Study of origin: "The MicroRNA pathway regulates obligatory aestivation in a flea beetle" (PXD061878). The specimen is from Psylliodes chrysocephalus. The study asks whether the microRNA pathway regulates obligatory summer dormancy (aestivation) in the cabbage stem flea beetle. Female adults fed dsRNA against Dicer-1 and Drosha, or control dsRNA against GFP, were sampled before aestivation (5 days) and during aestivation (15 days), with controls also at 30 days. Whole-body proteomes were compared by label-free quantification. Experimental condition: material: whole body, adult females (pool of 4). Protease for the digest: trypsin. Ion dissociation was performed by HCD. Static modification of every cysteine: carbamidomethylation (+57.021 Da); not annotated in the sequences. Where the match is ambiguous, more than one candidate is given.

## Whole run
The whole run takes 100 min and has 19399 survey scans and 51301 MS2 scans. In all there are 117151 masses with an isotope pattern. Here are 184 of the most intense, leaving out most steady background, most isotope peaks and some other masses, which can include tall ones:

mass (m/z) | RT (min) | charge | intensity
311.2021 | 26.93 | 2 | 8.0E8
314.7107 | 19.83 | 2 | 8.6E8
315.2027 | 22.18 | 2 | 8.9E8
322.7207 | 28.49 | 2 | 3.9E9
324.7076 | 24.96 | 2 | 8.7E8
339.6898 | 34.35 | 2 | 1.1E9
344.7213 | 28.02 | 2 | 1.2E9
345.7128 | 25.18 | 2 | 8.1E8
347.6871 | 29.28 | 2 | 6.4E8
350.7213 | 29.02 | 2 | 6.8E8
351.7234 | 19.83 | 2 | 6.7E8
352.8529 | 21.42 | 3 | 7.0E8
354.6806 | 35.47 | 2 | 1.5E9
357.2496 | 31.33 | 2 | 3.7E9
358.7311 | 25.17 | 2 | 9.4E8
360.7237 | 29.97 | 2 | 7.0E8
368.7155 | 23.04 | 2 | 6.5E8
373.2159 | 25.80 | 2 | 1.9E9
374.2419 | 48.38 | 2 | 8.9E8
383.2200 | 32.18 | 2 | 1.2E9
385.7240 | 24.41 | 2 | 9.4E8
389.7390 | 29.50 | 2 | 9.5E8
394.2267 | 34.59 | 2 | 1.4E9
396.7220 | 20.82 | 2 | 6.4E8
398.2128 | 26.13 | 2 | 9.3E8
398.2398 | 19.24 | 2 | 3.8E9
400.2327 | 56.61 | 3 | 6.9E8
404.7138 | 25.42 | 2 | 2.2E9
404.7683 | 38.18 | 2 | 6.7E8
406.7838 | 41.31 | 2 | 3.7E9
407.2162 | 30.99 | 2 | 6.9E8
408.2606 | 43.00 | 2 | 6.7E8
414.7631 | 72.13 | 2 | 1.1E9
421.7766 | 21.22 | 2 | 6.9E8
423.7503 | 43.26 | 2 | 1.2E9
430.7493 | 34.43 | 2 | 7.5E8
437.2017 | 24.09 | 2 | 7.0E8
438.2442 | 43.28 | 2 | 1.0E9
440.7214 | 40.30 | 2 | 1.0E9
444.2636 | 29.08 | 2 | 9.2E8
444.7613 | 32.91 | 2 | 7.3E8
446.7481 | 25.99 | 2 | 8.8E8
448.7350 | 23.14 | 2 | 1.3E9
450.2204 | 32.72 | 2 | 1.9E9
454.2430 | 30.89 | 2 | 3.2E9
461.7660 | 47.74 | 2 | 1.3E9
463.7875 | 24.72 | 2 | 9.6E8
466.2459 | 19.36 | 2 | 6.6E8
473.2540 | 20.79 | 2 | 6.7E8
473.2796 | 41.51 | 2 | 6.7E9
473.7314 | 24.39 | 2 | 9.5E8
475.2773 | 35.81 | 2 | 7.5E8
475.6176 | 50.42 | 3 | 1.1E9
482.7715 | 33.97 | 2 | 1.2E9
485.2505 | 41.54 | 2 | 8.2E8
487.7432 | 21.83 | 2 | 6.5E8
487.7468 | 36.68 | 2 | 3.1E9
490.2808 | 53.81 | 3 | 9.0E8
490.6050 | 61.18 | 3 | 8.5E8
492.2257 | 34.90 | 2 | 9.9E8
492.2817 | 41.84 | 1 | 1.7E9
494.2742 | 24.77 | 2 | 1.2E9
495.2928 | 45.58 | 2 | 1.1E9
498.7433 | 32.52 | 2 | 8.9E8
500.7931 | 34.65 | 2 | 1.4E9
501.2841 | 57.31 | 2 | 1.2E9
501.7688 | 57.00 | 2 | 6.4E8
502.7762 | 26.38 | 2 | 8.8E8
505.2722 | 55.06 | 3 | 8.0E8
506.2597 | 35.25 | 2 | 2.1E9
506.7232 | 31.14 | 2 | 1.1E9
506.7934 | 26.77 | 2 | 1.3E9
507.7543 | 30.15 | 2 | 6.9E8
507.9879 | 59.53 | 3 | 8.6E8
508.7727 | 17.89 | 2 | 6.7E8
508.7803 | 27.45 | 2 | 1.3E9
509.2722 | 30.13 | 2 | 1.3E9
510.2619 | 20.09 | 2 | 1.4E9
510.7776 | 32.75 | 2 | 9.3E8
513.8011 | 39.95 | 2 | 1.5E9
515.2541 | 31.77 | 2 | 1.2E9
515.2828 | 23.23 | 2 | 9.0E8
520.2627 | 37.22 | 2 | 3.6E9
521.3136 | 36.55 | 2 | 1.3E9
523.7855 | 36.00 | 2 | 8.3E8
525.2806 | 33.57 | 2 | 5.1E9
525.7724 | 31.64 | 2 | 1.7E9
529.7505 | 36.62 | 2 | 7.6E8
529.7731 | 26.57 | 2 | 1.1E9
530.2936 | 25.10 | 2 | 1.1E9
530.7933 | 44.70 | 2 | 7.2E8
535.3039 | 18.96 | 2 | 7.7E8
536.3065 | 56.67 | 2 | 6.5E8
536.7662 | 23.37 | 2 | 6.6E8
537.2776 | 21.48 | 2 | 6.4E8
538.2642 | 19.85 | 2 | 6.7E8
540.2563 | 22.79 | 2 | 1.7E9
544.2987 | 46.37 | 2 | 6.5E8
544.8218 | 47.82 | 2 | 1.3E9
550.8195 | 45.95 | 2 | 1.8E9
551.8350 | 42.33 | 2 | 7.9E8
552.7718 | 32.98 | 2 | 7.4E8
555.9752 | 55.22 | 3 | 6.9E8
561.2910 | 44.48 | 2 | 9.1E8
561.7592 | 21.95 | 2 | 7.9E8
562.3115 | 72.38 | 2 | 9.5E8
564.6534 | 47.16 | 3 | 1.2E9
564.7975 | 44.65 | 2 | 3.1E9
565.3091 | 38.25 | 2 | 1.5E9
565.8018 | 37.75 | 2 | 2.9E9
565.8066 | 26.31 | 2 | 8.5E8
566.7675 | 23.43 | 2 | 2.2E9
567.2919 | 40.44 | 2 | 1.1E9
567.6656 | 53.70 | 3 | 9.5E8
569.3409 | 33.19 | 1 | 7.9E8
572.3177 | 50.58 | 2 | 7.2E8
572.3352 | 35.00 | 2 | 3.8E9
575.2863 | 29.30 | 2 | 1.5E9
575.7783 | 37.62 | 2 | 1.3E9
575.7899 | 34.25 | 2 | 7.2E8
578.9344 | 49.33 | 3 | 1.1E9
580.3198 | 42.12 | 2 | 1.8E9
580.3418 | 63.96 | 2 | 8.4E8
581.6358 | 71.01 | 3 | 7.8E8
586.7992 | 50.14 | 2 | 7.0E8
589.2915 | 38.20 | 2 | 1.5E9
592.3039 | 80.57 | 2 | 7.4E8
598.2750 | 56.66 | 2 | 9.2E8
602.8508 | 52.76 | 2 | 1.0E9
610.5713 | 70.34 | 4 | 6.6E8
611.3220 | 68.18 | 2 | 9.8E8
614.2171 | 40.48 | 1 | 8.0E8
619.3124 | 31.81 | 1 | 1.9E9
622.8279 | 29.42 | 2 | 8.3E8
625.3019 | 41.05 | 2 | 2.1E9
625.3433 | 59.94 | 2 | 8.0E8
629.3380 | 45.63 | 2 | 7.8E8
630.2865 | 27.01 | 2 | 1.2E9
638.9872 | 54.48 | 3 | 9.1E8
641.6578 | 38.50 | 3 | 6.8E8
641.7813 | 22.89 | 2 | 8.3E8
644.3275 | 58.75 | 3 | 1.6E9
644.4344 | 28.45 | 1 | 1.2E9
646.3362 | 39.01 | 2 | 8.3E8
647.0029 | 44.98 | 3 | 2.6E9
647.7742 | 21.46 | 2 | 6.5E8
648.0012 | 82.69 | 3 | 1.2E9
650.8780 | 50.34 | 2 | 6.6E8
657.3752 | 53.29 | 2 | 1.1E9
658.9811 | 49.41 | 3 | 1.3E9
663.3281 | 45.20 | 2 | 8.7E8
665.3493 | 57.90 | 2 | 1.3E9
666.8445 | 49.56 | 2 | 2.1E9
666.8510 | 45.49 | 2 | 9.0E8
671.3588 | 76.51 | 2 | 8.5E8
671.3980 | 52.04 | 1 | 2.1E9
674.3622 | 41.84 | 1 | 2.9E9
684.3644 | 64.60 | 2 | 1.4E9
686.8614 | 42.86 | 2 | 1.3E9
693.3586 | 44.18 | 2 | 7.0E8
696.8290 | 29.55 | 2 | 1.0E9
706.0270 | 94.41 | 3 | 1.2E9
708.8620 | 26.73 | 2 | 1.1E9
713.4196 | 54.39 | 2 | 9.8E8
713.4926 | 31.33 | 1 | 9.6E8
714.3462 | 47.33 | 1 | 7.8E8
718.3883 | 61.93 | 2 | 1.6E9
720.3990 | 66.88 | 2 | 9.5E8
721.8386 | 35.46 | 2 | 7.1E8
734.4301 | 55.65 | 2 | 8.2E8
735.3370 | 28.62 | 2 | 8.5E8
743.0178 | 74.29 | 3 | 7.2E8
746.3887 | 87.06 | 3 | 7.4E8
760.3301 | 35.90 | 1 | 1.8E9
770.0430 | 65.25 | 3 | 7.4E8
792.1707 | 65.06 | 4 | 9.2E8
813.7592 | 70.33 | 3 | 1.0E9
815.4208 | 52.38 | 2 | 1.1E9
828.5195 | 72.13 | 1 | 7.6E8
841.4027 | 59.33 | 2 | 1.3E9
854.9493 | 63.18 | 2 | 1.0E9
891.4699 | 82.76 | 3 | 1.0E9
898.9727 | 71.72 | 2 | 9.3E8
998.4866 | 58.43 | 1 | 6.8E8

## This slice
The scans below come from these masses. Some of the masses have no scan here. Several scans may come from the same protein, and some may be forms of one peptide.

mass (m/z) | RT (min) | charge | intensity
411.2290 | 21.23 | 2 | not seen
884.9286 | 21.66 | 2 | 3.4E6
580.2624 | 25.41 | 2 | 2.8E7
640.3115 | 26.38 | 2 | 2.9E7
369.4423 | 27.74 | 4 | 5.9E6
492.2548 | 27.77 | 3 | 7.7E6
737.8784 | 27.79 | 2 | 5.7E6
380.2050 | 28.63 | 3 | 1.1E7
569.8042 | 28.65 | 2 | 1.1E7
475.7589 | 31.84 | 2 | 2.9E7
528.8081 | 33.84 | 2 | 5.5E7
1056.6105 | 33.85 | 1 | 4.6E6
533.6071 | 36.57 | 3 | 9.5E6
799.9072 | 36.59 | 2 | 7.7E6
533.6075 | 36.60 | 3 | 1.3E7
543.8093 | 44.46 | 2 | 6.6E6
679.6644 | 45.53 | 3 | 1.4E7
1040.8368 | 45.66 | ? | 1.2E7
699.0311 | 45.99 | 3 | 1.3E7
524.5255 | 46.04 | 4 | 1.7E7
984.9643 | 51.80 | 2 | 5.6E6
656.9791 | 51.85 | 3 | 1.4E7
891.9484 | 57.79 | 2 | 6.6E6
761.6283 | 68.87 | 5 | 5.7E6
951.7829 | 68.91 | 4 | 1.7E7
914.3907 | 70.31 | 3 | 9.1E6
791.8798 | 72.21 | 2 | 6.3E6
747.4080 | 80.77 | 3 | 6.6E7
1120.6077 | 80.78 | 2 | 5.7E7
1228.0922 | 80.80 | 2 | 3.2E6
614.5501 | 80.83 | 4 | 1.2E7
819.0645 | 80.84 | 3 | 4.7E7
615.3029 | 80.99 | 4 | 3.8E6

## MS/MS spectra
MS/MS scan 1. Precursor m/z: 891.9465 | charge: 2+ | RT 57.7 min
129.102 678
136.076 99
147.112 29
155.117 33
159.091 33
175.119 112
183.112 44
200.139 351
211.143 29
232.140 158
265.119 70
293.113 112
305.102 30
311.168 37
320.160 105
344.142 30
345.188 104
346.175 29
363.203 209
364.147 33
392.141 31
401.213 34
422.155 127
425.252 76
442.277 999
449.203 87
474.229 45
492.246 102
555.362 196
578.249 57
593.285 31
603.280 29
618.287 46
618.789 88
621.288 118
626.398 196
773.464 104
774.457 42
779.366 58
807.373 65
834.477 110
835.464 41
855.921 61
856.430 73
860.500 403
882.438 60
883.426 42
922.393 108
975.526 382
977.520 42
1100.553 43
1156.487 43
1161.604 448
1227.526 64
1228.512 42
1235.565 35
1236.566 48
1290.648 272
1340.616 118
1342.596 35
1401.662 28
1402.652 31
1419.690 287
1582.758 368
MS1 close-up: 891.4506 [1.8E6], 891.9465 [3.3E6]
Potential peptides:
- AKYEEWDSFALPIGR isolated at M+1: almost certain
From: non-specific serine/threonine protein kinase (PSYICH_LOCUS4557, A0A9P0CR31)
Fragment matches: 175.119 is y1; 232.140 is y2; 442.277 is y4; 555.362 is y5; 626.398 is y6; 773.464 is y7; 860.500 is y8; 975.526 is y9; 1161.604 is y10; 1290.648 is y11; 1419.690 is y12; 1582.758 is y13; 855.921 is y14(2+); 200.139 is b2; 363.203 is b3; 492.246 is b4; 621.288 is b5; 807.373 is b6; 922.393 is b7; 1156.487 is b9; 1227.526 is b10; 1340.616 is b11; 425.252 is y4-NH3; 1402.652 is y12-NH3; 183.112 is b2-NH3; 345.188 is b3-H2O; 346.175 is b3-NH3; 603.280 is b5-H2O; 882.438 is prec-H2O(2+); 211.143 is int. LP; 265.119 is int. YE-CO; 293.113 is int. YE; 422.155 is int. YEE; 136.076 is imm Y; 159.091 is imm W; 856.430 is y14(2+) iso1

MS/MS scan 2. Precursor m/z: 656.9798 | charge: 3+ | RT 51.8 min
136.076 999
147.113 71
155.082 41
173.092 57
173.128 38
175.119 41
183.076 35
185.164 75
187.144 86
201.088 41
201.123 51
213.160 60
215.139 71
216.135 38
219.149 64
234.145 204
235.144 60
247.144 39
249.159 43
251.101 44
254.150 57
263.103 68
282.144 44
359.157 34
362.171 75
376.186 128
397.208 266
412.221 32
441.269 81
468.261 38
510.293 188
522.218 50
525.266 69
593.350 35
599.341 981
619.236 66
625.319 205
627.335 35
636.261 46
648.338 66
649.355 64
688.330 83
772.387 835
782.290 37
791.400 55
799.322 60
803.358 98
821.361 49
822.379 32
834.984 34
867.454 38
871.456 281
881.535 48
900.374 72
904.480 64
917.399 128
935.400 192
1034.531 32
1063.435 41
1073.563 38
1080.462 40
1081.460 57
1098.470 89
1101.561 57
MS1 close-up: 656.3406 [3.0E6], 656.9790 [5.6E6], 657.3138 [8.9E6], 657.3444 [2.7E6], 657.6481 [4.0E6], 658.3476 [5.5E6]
Potential peptides:
- EAVKDYDNYVFDIYSK: almost certain
From: non-specific serine/threonine protein kinase (PSYICH_LOCUS4557, A0A9P0CR31)
Fragment matches: 147.113 is y1; 234.145 is y2; 397.208 is y3; 510.293 is y4; 625.319 is y5; 772.387 is y6; 871.456 is y7; 201.088 is b2; 821.361 is b7; 1098.470 is b9; 216.135 is y2-H2O; 183.076 is b2-H2O; 282.144 is b3-H2O; 525.266 is b5-H2O; 688.330 is b6-H2O; 803.358 is b7-H2O; 917.399 is b8-H2O; 1080.462 is b9-H2O; 173.092 is a2; 219.149 is int. VF-CO; 247.144 is int. VF; 251.101 is int. YS; 263.103 is int. FD; 362.171 is int. VFD; 376.186 is int. FDI; 522.218 is int. KDYD; 136.076 is imm Y

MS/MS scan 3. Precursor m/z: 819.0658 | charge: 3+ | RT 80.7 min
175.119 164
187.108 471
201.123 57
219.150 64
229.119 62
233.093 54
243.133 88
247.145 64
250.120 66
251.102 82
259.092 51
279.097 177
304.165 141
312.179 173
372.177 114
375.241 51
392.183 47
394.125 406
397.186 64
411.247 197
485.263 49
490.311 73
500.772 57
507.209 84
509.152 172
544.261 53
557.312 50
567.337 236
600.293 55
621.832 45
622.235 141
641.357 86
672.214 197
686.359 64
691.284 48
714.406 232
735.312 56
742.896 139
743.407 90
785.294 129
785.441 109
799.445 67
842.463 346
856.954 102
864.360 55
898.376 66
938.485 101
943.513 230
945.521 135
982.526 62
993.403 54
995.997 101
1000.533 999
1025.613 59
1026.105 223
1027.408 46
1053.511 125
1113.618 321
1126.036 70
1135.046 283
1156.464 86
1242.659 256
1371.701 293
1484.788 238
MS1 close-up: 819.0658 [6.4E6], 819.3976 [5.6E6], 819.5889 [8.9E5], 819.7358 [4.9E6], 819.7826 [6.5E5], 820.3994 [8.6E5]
Potential peptides:
- SVYDDYDILEEIGTGAFGVVHR: almost certain
From: non-specific serine/threonine protein kinase (PSYICH_LOCUS4557, A0A9P0CR31)
Fragment matches: 175.119 is y1; 312.179 is y2; 411.247 is y3; 567.337 is y5; 714.406 is y6; 785.441 is y7; 842.463 is y8; 943.513 is y9; 1000.533 is y10; 500.772 is y10(2+); 1113.618 is y11; 557.312 is y11(2+); 1242.659 is y12; 621.832 is y12(2+); 1371.701 is y13; 686.359 is y13(2+); 1484.788 is y14; 742.896 is y14(2+); 799.445 is y15(2+); 856.954 is y16(2+); 938.485 is y17(2+); 995.997 is y18(2+); 1053.511 is y19(2+); 1135.046 is y20(2+); 187.108 is b2; 247.145 is y4-NH3(2+); 982.526 is y10-H2O; 1126.036 is y20-H2O(2+); 201.123 is int. DI-CO; 229.119 is int. DI; 243.133 is int. LE; 251.102 is int. YD-CO; 259.092 is int. EE; 279.097 is int. YD; 304.165 is int. FGV; 372.177 is int. LEE; 392.183 is int. YDI; 394.125 is int. YDD; 485.263 is int. ILEE; 507.209 is int. DYDI; 509.152 is int. DDYD

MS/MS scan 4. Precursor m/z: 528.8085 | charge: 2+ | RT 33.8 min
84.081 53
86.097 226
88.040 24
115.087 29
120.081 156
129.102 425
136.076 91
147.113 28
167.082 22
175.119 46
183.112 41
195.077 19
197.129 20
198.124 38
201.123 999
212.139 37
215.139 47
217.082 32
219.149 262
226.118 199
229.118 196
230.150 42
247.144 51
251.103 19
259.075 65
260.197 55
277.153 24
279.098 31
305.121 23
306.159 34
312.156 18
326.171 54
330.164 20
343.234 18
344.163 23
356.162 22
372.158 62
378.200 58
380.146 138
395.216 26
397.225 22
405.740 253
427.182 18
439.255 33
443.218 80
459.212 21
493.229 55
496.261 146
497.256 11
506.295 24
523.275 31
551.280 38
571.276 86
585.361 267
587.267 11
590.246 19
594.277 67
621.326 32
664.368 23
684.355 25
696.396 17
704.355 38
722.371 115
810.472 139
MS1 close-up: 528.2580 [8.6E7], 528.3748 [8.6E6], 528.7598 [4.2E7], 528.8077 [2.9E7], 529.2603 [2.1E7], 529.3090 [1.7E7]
Potential peptides:
- FVPQPVEIK: highly likely
From: non-specific serine/threonine protein kinase (PSYICH_LOCUS4557, A0A9P0CR31)
Fragment matches: 147.113 is y1; 260.197 is y2; 585.361 is y5; 810.472 is y7; 405.740 is y7(2+); 247.144 is b2; 129.102 is y1-H2O; 696.396 is y6-NH3; 397.225 is y7-NH3(2+); 219.149 is a2; 326.171 is int. PVE; 439.255 is int. PVEI; 551.280 is int. PQPVE; 664.368 is int. PQPVEI; 84.081 is imm K-NH3; 86.097 is imm L/I; 120.081 is imm F

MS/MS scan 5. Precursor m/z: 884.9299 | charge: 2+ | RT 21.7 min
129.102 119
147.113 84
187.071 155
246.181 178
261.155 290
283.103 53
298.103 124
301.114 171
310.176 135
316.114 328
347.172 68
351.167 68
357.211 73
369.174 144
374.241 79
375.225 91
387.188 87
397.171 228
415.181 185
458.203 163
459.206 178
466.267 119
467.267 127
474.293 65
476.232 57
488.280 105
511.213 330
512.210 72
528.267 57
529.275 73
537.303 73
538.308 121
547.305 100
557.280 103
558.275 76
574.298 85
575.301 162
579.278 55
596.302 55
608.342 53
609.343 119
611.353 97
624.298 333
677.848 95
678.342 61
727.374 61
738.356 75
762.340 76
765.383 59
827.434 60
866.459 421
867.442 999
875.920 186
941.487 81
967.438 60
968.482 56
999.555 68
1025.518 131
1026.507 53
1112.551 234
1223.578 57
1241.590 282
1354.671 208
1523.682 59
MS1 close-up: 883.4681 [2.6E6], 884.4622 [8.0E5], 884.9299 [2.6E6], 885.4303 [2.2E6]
Potential peptides:
- EGEVIESGGHYHVEVK: almost certain
From: non-specific serine/threonine protein kinase (PSYICH_LOCUS4557, A0A9P0CR31)
Fragment matches: 147.113 is y1; 246.181 is y2; 375.225 is y3; 474.293 is y4; 611.353 is y5; 1025.518 is y9; 1112.551 is y10; 1241.590 is y11; 1354.671 is y12; 677.848 is y12(2+); 727.374 is y13(2+); 187.071 is b2; 316.114 is b3; 415.181 is b4; 528.267 is b5; 1523.682 is b14; 762.340 is b14(2+); 129.102 is y1-H2O; 357.211 is y3-H2O; 476.232 is y8-NH3(2+); 1223.578 is y11-H2O; 298.103 is b3-H2O; 397.171 is b4-H2O; 387.188 is a4; 875.920 is prec-H2O(2+)

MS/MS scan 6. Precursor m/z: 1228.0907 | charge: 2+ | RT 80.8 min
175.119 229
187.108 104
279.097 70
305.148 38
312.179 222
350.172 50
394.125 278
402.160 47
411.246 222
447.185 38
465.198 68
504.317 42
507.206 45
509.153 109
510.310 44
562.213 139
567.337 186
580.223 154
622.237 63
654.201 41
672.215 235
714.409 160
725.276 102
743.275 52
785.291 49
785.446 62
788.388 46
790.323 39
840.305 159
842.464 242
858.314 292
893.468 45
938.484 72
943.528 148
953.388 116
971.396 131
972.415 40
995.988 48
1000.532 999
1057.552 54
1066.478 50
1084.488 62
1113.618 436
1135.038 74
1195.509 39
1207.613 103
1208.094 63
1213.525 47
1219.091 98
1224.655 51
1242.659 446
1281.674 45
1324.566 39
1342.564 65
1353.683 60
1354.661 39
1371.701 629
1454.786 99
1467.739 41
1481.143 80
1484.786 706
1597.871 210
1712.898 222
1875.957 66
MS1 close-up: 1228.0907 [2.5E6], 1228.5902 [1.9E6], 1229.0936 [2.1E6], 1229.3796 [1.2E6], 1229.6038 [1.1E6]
The same neutral mass as scan 3, at another charge and at about the same time. The peaks in common include that scan's y10, y11, y12, y13, y14, y17(2+), y18(2+) and y20(2+).
Potential peptides:
- SVYDDYDILEEIGTGAFGVVHR: almost certain
From: non-specific serine/threonine protein kinase (PSYICH_LOCUS4557, A0A9P0CR31)
Fragment matches: 175.119 is y1; 312.179 is y2; 411.246 is y3; 510.310 is y4; 567.337 is y5; 714.409 is y6; 785.446 is y7; 842.464 is y8; 1000.532 is y10; 1113.618 is y11; 1242.659 is y12; 1371.701 is y13; 1484.786 is y14; 1597.871 is y15; 1712.898 is y16; 1875.957 is y17; 938.484 is y17(2+); 995.988 is y18(2+); 1135.038 is y20(2+); 187.108 is b2; 350.172 is b3; 465.198 is b4; 580.223 is b5; 858.314 is b7; 971.396 is b8; 1084.488 is b9; 1213.525 is b10; 1342.564 is b11; 1224.655 is y12-H2O; 1353.683 is y13-H2O; 1354.661 is y13-NH3; 447.185 is b4-H2O; 562.213 is b5-H2O; 725.276 is b6-H2O; 840.305 is b7-H2O; 953.388 is b8-H2O; 1066.478 is b9-H2O; 1195.509 is b10-H2O; 1324.566 is b11-H2O; 1219.091 is prec-H2O(2+); 279.097 is int. YD; 394.125 is int. YDD; 507.206 is int. DYDI; 509.153 is int. DDYD

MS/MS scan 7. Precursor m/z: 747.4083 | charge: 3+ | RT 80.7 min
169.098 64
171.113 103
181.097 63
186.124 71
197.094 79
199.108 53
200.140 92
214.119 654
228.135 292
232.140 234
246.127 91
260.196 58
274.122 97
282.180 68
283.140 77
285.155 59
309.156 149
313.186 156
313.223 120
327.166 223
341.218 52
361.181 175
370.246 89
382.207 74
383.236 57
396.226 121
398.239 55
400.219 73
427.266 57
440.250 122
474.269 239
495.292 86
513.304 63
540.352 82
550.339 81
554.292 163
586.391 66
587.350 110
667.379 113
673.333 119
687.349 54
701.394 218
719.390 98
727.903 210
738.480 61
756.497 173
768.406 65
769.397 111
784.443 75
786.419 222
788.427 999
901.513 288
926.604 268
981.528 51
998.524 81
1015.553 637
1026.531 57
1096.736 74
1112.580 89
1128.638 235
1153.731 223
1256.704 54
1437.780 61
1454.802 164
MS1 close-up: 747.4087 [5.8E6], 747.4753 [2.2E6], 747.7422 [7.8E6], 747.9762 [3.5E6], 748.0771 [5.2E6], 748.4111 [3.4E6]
Potential peptides:
- VNVSLCLPTQINISNLIEGR: almost certain
From: non-specific serine/threonine protein kinase (PSYICH_LOCUS4557, A0A9P0CR31)
Fragment matches: 232.140 is y2; 361.181 is y3; 181.097 is y3(2+); 474.269 is y4; 587.350 is y5; 701.394 is y6; 788.427 is y7; 901.513 is y8; 1015.553 is y9; 1128.638 is y10; 1256.704 is y11; 1454.802 is y13; 727.903 is y13(2+); 784.443 is y14(2+); 214.119 is b2; 313.186 is b3; 400.219 is b4; 513.304 is b5; 673.333 is b6; 786.419 is b7; 1112.580 is b10; 998.524 is y9-NH3; 1437.780 is y13-NH3; 719.390 is y13-NH3(2+); 197.094 is b2-NH3; 382.207 is b4-H2O; 495.292 is b5-H2O; 768.406 is b7-H2O; 769.397 is b7-NH3; 186.124 is a2; 171.113 is int. PT-CO; 199.108 is int. PT; 200.140 is int. IN-CO; 228.135 is int. IN; 246.127 is int. LC-CO; 274.122 is int. LC; 309.156 is int. PTQ-H2O; 327.166 is int. PTQ; 341.218 is int. INI; 440.250 is int. LPTQ; 554.292 is int. PTQIN; 667.379 is int. PTQINI

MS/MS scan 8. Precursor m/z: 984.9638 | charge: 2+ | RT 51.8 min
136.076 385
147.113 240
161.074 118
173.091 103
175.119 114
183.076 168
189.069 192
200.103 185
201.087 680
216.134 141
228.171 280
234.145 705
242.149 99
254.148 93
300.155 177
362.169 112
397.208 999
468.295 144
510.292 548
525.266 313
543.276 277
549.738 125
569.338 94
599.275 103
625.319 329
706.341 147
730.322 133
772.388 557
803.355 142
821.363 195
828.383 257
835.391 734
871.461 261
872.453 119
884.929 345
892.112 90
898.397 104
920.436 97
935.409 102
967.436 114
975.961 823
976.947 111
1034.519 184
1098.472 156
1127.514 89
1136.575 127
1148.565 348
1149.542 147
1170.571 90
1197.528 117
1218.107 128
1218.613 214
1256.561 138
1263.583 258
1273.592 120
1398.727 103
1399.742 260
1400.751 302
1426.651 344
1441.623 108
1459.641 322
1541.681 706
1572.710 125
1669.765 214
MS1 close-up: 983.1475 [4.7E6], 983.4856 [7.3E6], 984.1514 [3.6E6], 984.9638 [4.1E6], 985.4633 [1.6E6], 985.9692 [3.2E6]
Same neutral mass as scan 2, in a different charge state and at about the same time. The peaks in common include that scan's b9, y1, y2, y3, y4, y5, y6 and y7.
Potential peptides:
- EAVKDYDNYVFDIYSK: almost certain
From: non-specific serine/threonine protein kinase (PSYICH_LOCUS4557, A0A9P0CR31)
Fragment matches: 147.113 is y1; 234.145 is y2; 397.208 is y3; 510.292 is y4; 625.319 is y5; 772.388 is y6; 871.461 is y7; 1034.519 is y8; 1148.565 is y9; 1263.583 is y10; 1426.651 is y11; 1541.681 is y12; 1669.765 is y13; 835.391 is y13(2+); 884.929 is y14(2+); 920.436 is y15(2+); 201.087 is b2; 300.155 is b3; 543.276 is b5; 706.341 is b6; 821.363 is b7; 935.409 is b8; 1098.472 is b9; 549.738 is b9(2+); 599.275 is b10(2+); 1459.641 is b12; 730.322 is b12(2+); 1572.710 is b13; 216.134 is y2-H2O; 183.076 is b2-H2O; 525.266 is b5-H2O; 803.355 is b7-H2O; 1441.623 is b12-H2O; 173.091 is a2; 975.961 is prec-H2O(2+); 228.171 is int. VK; 362.169 is int. VFD; 136.076 is imm Y

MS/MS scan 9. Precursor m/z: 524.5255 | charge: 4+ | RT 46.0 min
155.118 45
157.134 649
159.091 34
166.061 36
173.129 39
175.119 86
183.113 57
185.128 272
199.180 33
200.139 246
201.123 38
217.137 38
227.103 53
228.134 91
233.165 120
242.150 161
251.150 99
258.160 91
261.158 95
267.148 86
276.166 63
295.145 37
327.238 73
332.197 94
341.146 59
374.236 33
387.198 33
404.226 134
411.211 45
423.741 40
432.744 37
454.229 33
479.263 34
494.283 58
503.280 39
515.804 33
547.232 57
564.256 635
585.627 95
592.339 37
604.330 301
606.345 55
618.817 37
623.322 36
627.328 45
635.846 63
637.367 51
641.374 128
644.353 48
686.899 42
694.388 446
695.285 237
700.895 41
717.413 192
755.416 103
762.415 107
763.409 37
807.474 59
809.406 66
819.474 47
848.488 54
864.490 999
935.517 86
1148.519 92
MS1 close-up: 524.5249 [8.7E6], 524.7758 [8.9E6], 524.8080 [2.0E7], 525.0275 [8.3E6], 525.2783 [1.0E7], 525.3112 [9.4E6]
Potential peptides:
- NIIHLDIKPENIMCQTR: almost certain
From: non-specific serine/threonine protein kinase (PSYICH_LOCUS4557, A0A9P0CR31)
Fragment matches: 175.119 is y1; 276.166 is y2; 404.226 is y3; 564.256 is y4; 1148.519 is y9; 809.406 is y13(2+); 585.627 is y14(3+); 623.322 is y15(3+); 228.134 is b2; 819.474 is b7; 644.353 is b11(2+); 700.895 is b12(2+); 387.198 is y3-NH3; 547.232 is y4-NH3; 635.846 is b11-NH3(2+); 200.139 is a2; 341.146 is int. PEN; 454.229 is int. PENI; 479.263 is int. IHLD
Apparently also in the isolation window: AIGIGSYLVR, charge 2, m/z 524.81; its peaks: 185.128 is b2; 242.150 is b3; 637.367 is y5; 694.388 is y6; 807.474 is y7; 864.490 is y8

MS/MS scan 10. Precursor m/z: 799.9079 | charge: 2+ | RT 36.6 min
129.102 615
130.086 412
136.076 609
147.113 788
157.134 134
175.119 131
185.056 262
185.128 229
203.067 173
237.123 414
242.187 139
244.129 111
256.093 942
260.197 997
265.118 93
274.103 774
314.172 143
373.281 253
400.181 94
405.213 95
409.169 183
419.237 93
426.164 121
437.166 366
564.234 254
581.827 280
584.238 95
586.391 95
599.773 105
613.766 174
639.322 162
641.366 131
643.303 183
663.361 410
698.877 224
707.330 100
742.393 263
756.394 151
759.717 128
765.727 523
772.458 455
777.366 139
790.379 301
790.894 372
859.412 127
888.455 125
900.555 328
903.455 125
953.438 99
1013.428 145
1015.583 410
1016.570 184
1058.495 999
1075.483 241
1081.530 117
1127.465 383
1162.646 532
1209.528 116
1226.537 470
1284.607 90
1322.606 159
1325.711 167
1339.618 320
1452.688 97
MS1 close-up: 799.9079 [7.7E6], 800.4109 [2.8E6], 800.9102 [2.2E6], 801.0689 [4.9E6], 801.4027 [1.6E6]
Potential peptides:
- DSAYFDKGENVIIK: almost certain
From: non-specific serine/threonine protein kinase (PSYICH_LOCUS4557, A0A9P0CR31)
Fragment matches: 147.113 is y1; 260.197 is y2; 373.281 is y3; 586.391 is y5; 772.458 is y7; 900.555 is y8; 1015.583 is y9; 1162.646 is y10; 581.827 is y10(2+); 1325.711 is y11; 663.361 is y11(2+); 698.877 is y12(2+); 742.393 is y13(2+); 203.067 is b2; 274.103 is b3; 437.166 is b4; 584.238 is b5; 1013.428 is b9; 1127.465 is b10; 564.234 is b10(2+); 1226.537 is b11; 613.766 is b11(2+); 1339.618 is b12; 1452.688 is b13; 129.102 is y1-H2O; 130.086 is y1-NH3; 242.187 is y2-H2O; 185.056 is b2-H2O; 256.093 is b3-H2O; 409.169 is a4; 790.894 is prec-H2O(2+); 244.129 is int. DK; 400.181 is int. GENV; 426.164 is int. YFD; 136.076 is imm Y

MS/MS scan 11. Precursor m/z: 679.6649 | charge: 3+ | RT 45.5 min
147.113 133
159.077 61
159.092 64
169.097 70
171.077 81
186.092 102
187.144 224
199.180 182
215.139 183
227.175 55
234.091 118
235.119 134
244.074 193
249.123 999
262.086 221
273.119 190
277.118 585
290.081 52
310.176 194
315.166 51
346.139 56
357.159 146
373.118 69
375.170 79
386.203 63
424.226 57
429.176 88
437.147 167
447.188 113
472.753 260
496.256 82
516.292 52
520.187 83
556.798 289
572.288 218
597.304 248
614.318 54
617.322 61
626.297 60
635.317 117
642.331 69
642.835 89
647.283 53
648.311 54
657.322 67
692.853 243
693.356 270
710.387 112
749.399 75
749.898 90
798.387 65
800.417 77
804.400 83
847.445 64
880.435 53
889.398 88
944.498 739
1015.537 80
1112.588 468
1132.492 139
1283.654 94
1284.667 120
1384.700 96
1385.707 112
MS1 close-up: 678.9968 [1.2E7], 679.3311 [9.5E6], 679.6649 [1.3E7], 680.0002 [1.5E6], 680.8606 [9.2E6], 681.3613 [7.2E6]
Potential peptides:
- FECTITGNPAPHITWYK isolated at M+2: almost certain
From: non-specific serine/threonine protein kinase (PSYICH_LOCUS4557, A0A9P0CR31)
Fragment matches: 147.113 is y1; 310.176 is y2; 496.256 is y3; 597.304 is y4; 710.387 is y5; 847.445 is y6; 424.226 is y6(2+); 944.498 is y7; 472.753 is y7(2+); 1015.537 is y8; 1112.588 is y9; 556.798 is y9(2+); 1283.654 is y11; 642.331 is y11(2+); 1384.700 is y12; 692.853 is y12(2+); 749.399 is y13(2+); 277.118 is b2; 437.147 is b3; 693.356 is y5-NH3; 520.187 is b4-H2O; 249.123 is a2; 159.077 is int. TG; 169.097 is int. PA; 187.144 is int. TI-CO; 215.139 is int. TI; 234.091 is int. CT-CO; 235.119 is int. PH; 244.074 is int. CT-H2O; 262.086 is int. CT; 273.119 is int. TGN; 290.081 is int. EC; 357.159 is int. CTI-H2O; 375.170 is int. CTI; 386.203 is int. ITGN; 516.292 is int. PAPHI; 159.092 is imm W; 642.835 is y11(2+) iso1; 749.898 is y13(2+) iso1; 1284.667 is y11 iso1; 1385.707 is y12 iso1

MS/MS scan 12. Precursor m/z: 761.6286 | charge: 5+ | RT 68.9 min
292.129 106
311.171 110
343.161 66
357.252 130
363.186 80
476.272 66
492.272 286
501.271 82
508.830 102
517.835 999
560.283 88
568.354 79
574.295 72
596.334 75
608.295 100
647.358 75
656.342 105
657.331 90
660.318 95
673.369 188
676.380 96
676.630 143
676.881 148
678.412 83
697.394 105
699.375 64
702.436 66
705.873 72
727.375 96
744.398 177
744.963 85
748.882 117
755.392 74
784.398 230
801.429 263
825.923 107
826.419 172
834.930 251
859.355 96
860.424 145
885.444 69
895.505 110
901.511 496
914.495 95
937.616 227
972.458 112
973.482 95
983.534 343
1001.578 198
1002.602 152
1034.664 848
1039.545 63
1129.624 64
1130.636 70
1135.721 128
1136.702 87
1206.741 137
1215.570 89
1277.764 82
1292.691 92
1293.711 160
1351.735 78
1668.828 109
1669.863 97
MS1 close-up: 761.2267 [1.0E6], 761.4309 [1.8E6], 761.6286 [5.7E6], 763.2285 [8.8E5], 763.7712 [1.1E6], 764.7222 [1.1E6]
Potential peptides:
- VFAQNIAGISVPSSASNSVEIKDPLAATPPEIIKPLK isolated at M+2: highly likely
From: non-specific serine/threonine protein kinase (PSYICH_LOCUS4557, A0A9P0CR31)
Fragment matches: 357.252 is y3; 937.616 is y8; 1034.664 is y9; 517.835 is y9(2+); 1135.721 is y10; 568.354 is y10(2+); 1206.741 is y11; 1277.764 is y12; 1351.735 is y26(2+); 901.511 is y26(3+); 560.283 is b5; 673.369 is b6; 744.398 is b7; 801.429 is b8; 914.495 is b9; 508.830 is y9-H2O(2+); 656.342 is b6-NH3; 727.375 is b7-NH3; 784.398 is b8-NH3; 983.534 is b10-H2O; 343.161 is int. PSSA

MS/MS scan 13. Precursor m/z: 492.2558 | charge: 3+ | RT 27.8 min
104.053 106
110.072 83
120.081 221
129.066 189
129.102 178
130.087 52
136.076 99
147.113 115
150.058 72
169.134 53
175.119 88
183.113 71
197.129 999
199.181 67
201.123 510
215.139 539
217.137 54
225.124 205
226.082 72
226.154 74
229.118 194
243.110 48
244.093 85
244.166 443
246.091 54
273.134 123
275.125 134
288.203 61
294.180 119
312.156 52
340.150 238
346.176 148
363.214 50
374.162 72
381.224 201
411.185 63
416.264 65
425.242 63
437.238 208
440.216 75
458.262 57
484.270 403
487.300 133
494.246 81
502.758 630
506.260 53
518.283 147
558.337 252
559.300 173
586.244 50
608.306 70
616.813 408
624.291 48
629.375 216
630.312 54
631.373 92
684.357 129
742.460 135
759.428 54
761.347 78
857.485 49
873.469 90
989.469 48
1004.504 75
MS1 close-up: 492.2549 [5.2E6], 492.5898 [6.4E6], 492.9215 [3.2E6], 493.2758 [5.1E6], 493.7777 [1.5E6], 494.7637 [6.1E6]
Potential peptides:
- EIDIMNQLHHPK: almost certain
From: non-specific serine/threonine protein kinase (PSYICH_LOCUS4557, A0A9P0CR31)
Fragment matches: 147.113 is y1; 244.166 is y2; 381.224 is y3; 518.283 is y4; 631.373 is y5; 759.428 is y6; 873.469 is y7; 437.238 is y7(2+); 1004.504 is y8; 502.758 is y8(2+); 559.300 is y9(2+); 616.813 is y10(2+); 129.102 is y1-H2O; 130.087 is y1-NH3; 226.154 is y2-H2O; 363.214 is y3-H2O; 494.246 is y8-NH3(2+); 608.306 is y10-NH3(2+); 225.124 is b2-H2O; 340.150 is b3-H2O; 215.139 is a2; 201.123 is int. ID-CO; 229.118 is int. ID; 243.110 is int. NQ; 246.091 is int. MN; 275.125 is int. HH; 104.053 is imm M; 110.072 is imm H

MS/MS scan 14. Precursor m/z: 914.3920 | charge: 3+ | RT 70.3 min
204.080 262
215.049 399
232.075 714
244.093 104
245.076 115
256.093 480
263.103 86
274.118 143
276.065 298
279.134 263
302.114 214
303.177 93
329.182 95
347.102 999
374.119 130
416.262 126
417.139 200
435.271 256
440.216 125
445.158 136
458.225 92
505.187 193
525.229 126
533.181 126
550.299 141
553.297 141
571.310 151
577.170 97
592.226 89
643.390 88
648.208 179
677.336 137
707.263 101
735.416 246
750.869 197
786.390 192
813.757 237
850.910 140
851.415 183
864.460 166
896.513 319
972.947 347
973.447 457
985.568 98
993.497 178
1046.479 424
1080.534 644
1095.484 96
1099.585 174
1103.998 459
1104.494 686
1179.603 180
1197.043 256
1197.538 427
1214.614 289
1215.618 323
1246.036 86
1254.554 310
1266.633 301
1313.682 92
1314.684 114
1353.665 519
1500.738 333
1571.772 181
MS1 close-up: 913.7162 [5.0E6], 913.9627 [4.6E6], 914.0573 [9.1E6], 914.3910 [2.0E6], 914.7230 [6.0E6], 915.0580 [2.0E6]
Potential peptides:
- ACDWDFDEEAFSSVSEEGKDFIR isolated at M+2: almost certain
From: non-specific serine/threonine protein kinase (PSYICH_LOCUS4557, A0A9P0CR31)
Fragment matches: 435.271 is y3; 550.299 is y4; 735.416 is y6; 864.460 is y7; 993.497 is y8; 1080.534 is y9; 1179.603 is y10; 1266.633 is y11; 1353.665 is y12; 677.336 is y12(2+); 1500.738 is y13; 750.869 is y13(2+); 1571.772 is y14; 786.390 is y14(2+); 850.910 is y15(2+); 972.947 is y17(2+); 1046.479 is y18(2+); 1103.998 is y19(2+); 1197.043 is y20(2+); 1254.554 is y21(2+); 232.075 is b2; 347.102 is b3; 533.181 is b4; 648.208 is b5; 1095.484 is y19-NH3(2+); 1246.036 is y21-NH3(2+); 204.080 is a2; 505.187 is a4; 245.076 is int. DE; 263.103 is int. DF; 274.118 is int. DW-CO; 276.065 is int. CD; 302.114 is int. DW; 374.119 is int. DEE; 417.139 is int. DWD; 445.158 is int. DEEA; 577.170 is int. CDWD; 851.415 is y15(2+) iso1; 973.447 is y17(2+) iso1; 1104.494 is y19(2+) iso1; 1197.538 is y20(2+) iso1

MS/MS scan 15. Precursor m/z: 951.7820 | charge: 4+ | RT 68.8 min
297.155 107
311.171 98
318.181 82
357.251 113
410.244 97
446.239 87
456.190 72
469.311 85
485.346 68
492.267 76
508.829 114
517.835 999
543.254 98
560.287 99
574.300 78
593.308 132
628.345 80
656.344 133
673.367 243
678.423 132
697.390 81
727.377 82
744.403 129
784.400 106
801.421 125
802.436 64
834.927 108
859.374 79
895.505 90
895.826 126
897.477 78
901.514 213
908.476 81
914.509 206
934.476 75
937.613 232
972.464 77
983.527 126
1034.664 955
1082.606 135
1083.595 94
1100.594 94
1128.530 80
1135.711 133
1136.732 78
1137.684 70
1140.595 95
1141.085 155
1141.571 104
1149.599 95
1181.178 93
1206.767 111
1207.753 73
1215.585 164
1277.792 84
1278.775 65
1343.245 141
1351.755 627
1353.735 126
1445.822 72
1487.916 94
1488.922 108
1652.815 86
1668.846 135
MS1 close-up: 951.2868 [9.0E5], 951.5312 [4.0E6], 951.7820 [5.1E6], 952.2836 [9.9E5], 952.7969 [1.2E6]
Potential peptides:
- VFAQNIAGISVPSSASNSVEIKDPLAATPPEIIKPLK isolated at M+2: highly likely
From: non-specific serine/threonine protein kinase (PSYICH_LOCUS4557, A0A9P0CR31)
Fragment matches: 357.251 is y3; 485.346 is y4; 937.613 is y8; 469.311 is y8(2+); 1034.664 is y9; 517.835 is y9(2+); 1135.711 is y10; 1206.767 is y11; 1277.792 is y12; 1487.916 is y14; 1351.755 is y26(2+); 901.514 is y26(3+); 318.181 is b3; 446.239 is b4; 560.287 is b5; 673.367 is b6; 744.403 is b7; 801.421 is b8; 914.509 is b9; 1100.594 is b11; 508.829 is y9-H2O(2+); 1343.245 is y26-NH3(2+); 543.254 is b5-NH3; 656.344 is b6-NH3; 727.377 is b7-NH3; 784.400 is b8-NH3; 897.477 is b9-NH3; 983.527 is b10-H2O; 1082.606 is b11-H2O; 1083.595 is b11-NH3; 1353.735 is b14-H2O; 1149.599 is b23-NH3(2+); 678.423 is int. PPEIIK; 1488.922 is y14 iso1

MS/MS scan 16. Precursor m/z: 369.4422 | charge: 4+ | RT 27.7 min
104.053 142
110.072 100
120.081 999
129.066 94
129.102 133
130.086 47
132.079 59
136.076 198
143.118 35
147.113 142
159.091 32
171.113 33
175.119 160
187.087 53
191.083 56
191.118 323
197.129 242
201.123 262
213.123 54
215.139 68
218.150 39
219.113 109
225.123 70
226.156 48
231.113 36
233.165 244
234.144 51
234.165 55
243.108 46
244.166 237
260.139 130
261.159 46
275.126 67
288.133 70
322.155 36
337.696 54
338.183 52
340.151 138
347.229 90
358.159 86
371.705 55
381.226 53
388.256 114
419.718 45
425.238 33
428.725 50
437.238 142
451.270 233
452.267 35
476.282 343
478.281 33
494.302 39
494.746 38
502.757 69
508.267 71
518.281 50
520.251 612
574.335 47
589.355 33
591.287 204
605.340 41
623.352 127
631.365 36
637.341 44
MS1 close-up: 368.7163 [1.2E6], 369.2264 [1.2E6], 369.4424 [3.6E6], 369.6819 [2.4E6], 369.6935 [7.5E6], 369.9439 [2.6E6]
The same neutral mass as scan 13, at another charge and at about the same time. Shared peaks include that scan's y1, y2, y3, y4, y5, y7(2+) and y8(2+).
Potential peptides:
- EIDIMNQLHHPK: almost certain
From: non-specific serine/threonine protein kinase (PSYICH_LOCUS4557, A0A9P0CR31)
Fragment matches: 147.113 is y1; 244.166 is y2; 381.226 is y3; 191.118 is y3(2+); 518.281 is y4; 631.365 is y5; 437.238 is y7(2+); 502.757 is y8(2+); 358.159 is b3; 129.102 is y1-H2O; 130.086 is y1-NH3; 226.156 is y2-H2O; 371.705 is y6-NH3(2+); 428.725 is y7-NH3(2+); 225.123 is b2-H2O; 340.151 is b3-H2O; 215.139 is a2; 104.053 is imm M; 110.072 is imm H

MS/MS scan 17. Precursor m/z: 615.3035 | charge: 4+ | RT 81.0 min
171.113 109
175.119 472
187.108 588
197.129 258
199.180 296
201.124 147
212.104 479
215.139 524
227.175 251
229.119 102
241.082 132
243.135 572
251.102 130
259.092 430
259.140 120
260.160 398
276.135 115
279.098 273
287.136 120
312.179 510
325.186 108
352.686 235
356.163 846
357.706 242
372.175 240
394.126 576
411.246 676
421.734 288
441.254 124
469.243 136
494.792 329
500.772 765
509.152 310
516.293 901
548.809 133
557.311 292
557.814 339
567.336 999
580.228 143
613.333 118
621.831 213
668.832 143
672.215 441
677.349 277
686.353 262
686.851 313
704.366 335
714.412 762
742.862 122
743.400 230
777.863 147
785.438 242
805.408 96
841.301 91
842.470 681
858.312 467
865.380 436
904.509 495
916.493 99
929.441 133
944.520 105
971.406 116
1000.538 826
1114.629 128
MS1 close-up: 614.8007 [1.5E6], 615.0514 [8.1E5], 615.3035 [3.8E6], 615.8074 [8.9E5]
Potential peptides:
- SVYDDYDILEEIGTGAFGVVHR isolated at M+3: almost certain
From: non-specific serine/threonine protein kinase (PSYICH_LOCUS4557, A0A9P0CR31)
Fragment matches: 175.119 is y1; 312.179 is y2; 411.246 is y3; 567.336 is y5; 714.412 is y6; 357.706 is y6(2+); 785.438 is y7; 842.470 is y8; 421.734 is y8(2+); 1000.538 is y10; 500.772 is y10(2+); 557.311 is y11(2+); 621.831 is y12(2+); 686.353 is y13(2+); 187.108 is b2; 580.228 is b5; 858.312 is b7; 971.406 is b8; 548.809 is y11-NH3(2+); 677.349 is y13-H2O(2+); 171.113 is int. IG; 199.180 is int. IL-CO; 201.124 is int. DI-CO; 215.139 is int. LE-CO; 227.175 is int. IL; 229.119 is int. DI; 241.082 is int. EE-H2O; 243.135 is int. LE; 251.102 is int. YD-CO; 259.092 is int. EE; 276.135 is int. GAF; 279.098 is int. YD; 287.136 is int. GTGA; 372.175 is int. LEE; 394.126 is int. YDD; 509.152 is int. DDYD; 557.814 is y11(2+) iso1; 686.851 is y13(2+) iso1

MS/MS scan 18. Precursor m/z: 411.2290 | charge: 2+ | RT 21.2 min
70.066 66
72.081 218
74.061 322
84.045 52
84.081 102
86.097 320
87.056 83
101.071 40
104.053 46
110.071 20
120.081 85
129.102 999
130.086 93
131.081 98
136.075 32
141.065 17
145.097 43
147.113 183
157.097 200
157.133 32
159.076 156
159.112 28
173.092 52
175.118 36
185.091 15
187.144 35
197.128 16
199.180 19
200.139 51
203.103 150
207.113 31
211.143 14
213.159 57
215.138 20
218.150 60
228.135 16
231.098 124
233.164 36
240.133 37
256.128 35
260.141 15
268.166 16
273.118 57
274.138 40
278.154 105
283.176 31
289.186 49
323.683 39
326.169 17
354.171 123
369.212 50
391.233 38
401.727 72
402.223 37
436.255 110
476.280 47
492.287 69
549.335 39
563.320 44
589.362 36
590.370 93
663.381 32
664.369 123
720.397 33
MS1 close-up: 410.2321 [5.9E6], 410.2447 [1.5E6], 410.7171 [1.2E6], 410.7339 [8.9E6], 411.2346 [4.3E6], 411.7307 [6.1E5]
Potential peptides:
- TGNIFAAK: almost certain
From: non-specific serine/threonine protein kinase (PSYICH_LOCUS4557, A0A9P0CR31)
Fragment matches: 147.113 is y1; 218.150 is y2; 289.186 is y3; 436.255 is y4; 549.335 is y5; 663.381 is y6; 720.397 is y7; 159.076 is b2; 273.118 is b3; 129.102 is y1-H2O; 130.086 is y1-NH3; 200.139 is y2-H2O; 323.683 is y6-NH3(2+); 141.065 is b2-H2O; 74.061 is a1; 131.081 is a2; 402.223 is prec-H2O(2+); 84.081 is imm K-NH3; 86.097 is imm L/I; 87.056 is imm N; 120.081 is imm F

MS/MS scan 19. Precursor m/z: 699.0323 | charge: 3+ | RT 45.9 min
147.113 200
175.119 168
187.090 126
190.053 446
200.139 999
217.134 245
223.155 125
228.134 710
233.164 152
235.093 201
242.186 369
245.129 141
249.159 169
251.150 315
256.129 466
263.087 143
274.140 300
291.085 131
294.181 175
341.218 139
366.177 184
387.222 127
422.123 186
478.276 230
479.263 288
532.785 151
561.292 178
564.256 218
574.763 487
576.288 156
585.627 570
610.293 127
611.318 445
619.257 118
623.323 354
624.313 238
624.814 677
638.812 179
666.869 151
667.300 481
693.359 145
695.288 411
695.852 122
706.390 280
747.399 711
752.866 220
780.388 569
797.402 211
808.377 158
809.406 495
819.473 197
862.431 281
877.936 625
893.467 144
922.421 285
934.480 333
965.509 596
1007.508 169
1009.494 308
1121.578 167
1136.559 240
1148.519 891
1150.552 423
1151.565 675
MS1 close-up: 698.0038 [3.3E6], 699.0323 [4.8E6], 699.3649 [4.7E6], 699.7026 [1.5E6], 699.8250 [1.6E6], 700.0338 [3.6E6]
Same neutral mass as scan 9, at another charge and at about the same time. Shared peaks include scan 9's b2, b7, y1, y4, y9, y13(2+), y14(3+) and y15(3+).
Potential peptides:
- NIIHLDIKPENIMCQTR: almost certain
From: non-specific serine/threonine protein kinase (PSYICH_LOCUS4557, A0A9P0CR31)
Fragment matches: 175.119 is y1; 564.256 is y4; 808.377 is y6; 922.421 is y7; 1148.519 is y9; 574.763 is y9(2+); 638.812 is y10(2+); 752.866 is y12(2+); 809.406 is y13(2+); 877.936 is y14(2+); 585.627 is y14(3+); 934.480 is y15(2+); 623.323 is y15(3+); 228.134 is b2; 341.218 is b3; 478.276 is b4; 706.390 is b6; 819.473 is b7; 200.139 is a2; 693.359 is prec-NH3(3+); 366.177 is int. HLD; 479.263 is int. IHLD
Apparently also in the isolation window: MMENIIGSDNFK, charge 2, m/z 699.82; its peaks: 147.113 is y1; 263.087 is b2; 294.181 is y2; 619.257 is b5; 667.300 is y6; 780.388 is y7; 893.467 is y8; 1136.559 is y10

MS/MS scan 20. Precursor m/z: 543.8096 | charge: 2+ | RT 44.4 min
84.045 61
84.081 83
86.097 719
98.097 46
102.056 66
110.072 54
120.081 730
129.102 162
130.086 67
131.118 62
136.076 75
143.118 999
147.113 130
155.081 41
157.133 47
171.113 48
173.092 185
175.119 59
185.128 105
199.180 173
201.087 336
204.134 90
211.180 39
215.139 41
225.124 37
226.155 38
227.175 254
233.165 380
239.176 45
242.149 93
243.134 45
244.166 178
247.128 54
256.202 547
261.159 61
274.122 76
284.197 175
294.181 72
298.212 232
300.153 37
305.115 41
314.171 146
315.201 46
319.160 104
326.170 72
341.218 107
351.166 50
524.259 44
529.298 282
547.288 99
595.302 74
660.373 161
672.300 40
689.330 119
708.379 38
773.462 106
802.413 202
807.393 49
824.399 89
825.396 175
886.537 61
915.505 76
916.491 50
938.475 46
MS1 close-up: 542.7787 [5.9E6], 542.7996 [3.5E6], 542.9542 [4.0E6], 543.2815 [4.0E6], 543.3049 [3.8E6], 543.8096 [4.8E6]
Potential peptides:
- AELLIMTAPK: highly likely
From: non-specific serine/threonine protein kinase (PSYICH_LOCUS4557, A0A9P0CR31)
Fragment matches: 147.113 is y1; 244.166 is y2; 315.201 is y3; 547.288 is y5; 660.373 is y6; 773.462 is y7; 886.537 is y8; 201.087 is b2; 314.171 is b3; 129.102 is y1-H2O; 130.086 is y1-NH3; 226.155 is y2-H2O; 173.092 is a2; 84.045 is imm E-H2O; 84.081 is imm K-NH3; 86.097 is imm L/I; 102.056 is imm E

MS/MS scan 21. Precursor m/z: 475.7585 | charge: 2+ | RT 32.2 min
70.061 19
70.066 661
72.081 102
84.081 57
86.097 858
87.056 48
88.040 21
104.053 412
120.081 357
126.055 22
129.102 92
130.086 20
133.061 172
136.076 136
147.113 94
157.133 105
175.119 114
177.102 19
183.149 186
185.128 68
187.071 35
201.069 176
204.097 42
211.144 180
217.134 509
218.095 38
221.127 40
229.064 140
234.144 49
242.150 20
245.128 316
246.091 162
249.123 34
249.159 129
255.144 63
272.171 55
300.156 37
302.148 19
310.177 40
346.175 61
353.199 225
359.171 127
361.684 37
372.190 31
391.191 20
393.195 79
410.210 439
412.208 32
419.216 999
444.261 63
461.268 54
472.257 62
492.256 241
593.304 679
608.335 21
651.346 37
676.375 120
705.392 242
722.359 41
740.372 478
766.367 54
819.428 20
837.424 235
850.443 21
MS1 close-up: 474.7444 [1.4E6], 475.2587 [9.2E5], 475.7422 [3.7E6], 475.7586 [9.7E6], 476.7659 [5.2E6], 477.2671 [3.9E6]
Potential peptides:
- IPFTGYPR: almost certain
From: non-specific serine/threonine protein kinase (PSYICH_LOCUS4557, A0A9P0CR31)
Fragment matches: 175.119 is y1; 272.171 is y2; 492.256 is y4; 593.304 is y5; 740.372 is y6; 837.424 is y7; 419.216 is y7(2+); 211.144 is b2; 255.144 is y2-NH3; 722.359 is y6-H2O; 361.684 is y6-H2O(2+); 410.210 is y7-H2O(2+); 183.149 is a2; 217.134 is int. PF-CO; 221.127 is int. FT-CO; 245.128 is int. PF; 249.123 is int. FT; 346.175 is int. PFT; 70.066 is imm P; 86.097 is imm L/I; 120.081 is imm F; 136.076 is imm Y

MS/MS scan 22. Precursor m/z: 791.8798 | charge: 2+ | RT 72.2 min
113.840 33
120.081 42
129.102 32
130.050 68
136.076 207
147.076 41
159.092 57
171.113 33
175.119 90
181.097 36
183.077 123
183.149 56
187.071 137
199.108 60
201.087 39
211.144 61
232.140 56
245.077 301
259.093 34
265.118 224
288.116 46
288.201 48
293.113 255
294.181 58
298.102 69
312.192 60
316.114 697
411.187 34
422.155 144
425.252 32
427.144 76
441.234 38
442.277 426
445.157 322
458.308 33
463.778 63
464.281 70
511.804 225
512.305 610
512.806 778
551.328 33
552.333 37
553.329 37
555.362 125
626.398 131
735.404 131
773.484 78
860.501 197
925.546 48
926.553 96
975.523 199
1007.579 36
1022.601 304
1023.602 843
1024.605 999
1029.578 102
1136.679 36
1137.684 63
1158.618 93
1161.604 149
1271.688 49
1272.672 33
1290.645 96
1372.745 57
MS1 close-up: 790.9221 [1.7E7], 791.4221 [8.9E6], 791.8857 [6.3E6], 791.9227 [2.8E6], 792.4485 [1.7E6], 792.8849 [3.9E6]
Potential peptides:
- YEEWDSFALPIGR: almost certain
From: non-specific serine/threonine protein kinase (PSYICH_LOCUS4557, A0A9P0CR31)
Fragment matches: 175.119 is y1; 232.140 is y2; 442.277 is y4; 555.362 is y5; 626.398 is y6; 860.501 is y8; 975.523 is y9; 1161.604 is y10; 1290.645 is y11; 293.113 is b2; 422.155 is b3; 425.252 is y4-NH3; 265.118 is a2; 120.081 is imm F; 136.076 is imm Y; 159.092 is imm W

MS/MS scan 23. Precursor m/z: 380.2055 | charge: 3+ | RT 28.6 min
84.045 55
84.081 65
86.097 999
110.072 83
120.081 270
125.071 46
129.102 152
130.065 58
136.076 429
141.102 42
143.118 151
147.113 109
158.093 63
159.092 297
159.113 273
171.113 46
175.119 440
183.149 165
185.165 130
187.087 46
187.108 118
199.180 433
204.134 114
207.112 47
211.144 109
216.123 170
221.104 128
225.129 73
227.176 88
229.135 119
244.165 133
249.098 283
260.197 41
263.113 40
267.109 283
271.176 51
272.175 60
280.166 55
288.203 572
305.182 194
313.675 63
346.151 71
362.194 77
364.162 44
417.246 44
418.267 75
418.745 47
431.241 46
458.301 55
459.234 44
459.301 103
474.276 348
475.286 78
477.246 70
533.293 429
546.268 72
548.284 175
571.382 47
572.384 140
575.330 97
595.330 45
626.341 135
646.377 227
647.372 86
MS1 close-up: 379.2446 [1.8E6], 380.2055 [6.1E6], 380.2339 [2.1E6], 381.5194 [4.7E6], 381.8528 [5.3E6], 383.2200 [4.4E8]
Potential peptides:
- EHPLSTWIR: almost certain
From: non-specific serine/threonine protein kinase (PSYICH_LOCUS4557, A0A9P0CR31)
Fragment matches: 175.119 is y1; 288.203 is y2; 575.330 is y4; 267.109 is b2; 364.162 is b3; 477.246 is b4; 158.093 is y1-NH3; 271.176 is y2-NH3; 229.135 is y3-NH3(2+); 249.098 is b2-H2O; 346.151 is b3-H2O; 459.234 is b4-H2O; 546.268 is b5-H2O; 183.149 is int. PL-CO; 211.144 is int. PL; 84.045 is imm E-H2O; 86.097 is imm L/I; 110.072 is imm H; 159.092 is imm W

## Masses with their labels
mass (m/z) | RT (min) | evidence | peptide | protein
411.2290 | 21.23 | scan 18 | TGNIFAAK | non-specific serine/threonine protein kinase (A0A9P0CR31)
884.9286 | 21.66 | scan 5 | EGEVIESGGHYHVEVK | non-specific serine/threonine protein kinase (A0A9P0CR31)
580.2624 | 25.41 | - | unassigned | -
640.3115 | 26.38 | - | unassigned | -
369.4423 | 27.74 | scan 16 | EIDIMNQLHHPK | non-specific serine/threonine protein kinase (A0A9P0CR31)
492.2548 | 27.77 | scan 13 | EIDIMNQLHHPK | non-specific serine/threonine protein kinase (A0A9P0CR31)
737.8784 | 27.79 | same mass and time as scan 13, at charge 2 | EIDIMNQLHHPK | non-specific serine/threonine protein kinase (A0A9P0CR31)
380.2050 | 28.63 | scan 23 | EHPLSTWIR | non-specific serine/threonine protein kinase (A0A9P0CR31)
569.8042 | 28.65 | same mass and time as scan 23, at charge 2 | EHPLSTWIR | non-specific serine/threonine protein kinase (A0A9P0CR31)
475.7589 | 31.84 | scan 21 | IPFTGYPR | non-specific serine/threonine protein kinase (A0A9P0CR31)
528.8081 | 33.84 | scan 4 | FVPQPVEIK | non-specific serine/threonine protein kinase (A0A9P0CR31)
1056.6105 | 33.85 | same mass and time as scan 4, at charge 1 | FVPQPVEIK | non-specific serine/threonine protein kinase (A0A9P0CR31)
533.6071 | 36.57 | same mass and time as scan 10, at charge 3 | DSAYFDKGENVIIK | non-specific serine/threonine protein kinase (A0A9P0CR31)
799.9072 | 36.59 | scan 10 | DSAYFDKGENVIIK | non-specific serine/threonine protein kinase (A0A9P0CR31)
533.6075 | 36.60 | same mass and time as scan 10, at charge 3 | DSAYFDKGENVIIK | non-specific serine/threonine protein kinase (A0A9P0CR31)
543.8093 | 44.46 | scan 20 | AELLIMTAPK | non-specific serine/threonine protein kinase (A0A9P0CR31)
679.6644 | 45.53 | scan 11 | FECTITGNPAPHITWYK isolated at M+2 | non-specific serine/threonine protein kinase (A0A9P0CR31)
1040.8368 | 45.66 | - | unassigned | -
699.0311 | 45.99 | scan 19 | NIIHLDIKPENIMCQTR | non-specific serine/threonine protein kinase (A0A9P0CR31)
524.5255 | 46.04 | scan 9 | NIIHLDIKPENIMCQTR | non-specific serine/threonine protein kinase (A0A9P0CR31)
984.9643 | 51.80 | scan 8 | EAVKDYDNYVFDIYSK | non-specific serine/threonine protein kinase (A0A9P0CR31)
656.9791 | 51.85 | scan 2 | EAVKDYDNYVFDIYSK | non-specific serine/threonine protein kinase (A0A9P0CR31)
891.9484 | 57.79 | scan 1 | AKYEEWDSFALPIGR isolated at M+1 | non-specific serine/threonine protein kinase (A0A9P0CR31)
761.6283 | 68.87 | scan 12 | VFAQNIAGISVPSSASNSVEIKDPLAATPPEIIKPLK isolated at M+2 | non-specific serine/threonine protein kinase (A0A9P0CR31)
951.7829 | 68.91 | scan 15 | VFAQNIAGISVPSSASNSVEIKDPLAATPPEIIKPLK isolated at M+2 | non-specific serine/threonine protein kinase (A0A9P0CR31)
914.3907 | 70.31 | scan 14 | ACDWDFDEEAFSSVSEEGKDFIR isolated at M+2 | non-specific serine/threonine protein kinase (A0A9P0CR31)
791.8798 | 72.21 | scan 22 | YEEWDSFALPIGR | non-specific serine/threonine protein kinase (A0A9P0CR31)
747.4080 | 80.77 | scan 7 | VNVSLCLPTQINISNLIEGR | non-specific serine/threonine protein kinase (A0A9P0CR31)
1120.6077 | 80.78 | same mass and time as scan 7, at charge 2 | VNVSLCLPTQINISNLIEGR | non-specific serine/threonine protein kinase (A0A9P0CR31)
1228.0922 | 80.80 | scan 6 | SVYDDYDILEEIGTGAFGVVHR | non-specific serine/threonine protein kinase (A0A9P0CR31)
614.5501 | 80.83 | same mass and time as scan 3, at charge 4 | SVYDDYDILEEIGTGAFGVVHR | non-specific serine/threonine protein kinase (A0A9P0CR31)
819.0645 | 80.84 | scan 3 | SVYDDYDILEEIGTGAFGVVHR | non-specific serine/threonine protein kinase (A0A9P0CR31)
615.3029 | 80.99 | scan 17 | SVYDDYDILEEIGTGAFGVVHR isolated at M+3 | non-specific serine/threonine protein kinase (A0A9P0CR31)

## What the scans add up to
- Scans 1, 2, 3, 4, 5, 6, 7, 8, 9, 10, 11, 12, 13, 14, 15, 16, 17, 18, 19, 20, 21, 22 and 23: 17 peptides of non-specific serine/threonine protein kinase (PSYICH_LOCUS4557, A0A9P0CR31). These scans cover residues 7549-7568, 7574-7610, 7622-7638, 7688-7697, 7706-7727, 7735-7750, 7832-7840, 7912-7936, 7939-7960, 7966-7973, 7989-8000, 8060-8076, 8155-8177 and 8224-8238 of its 8904 residues.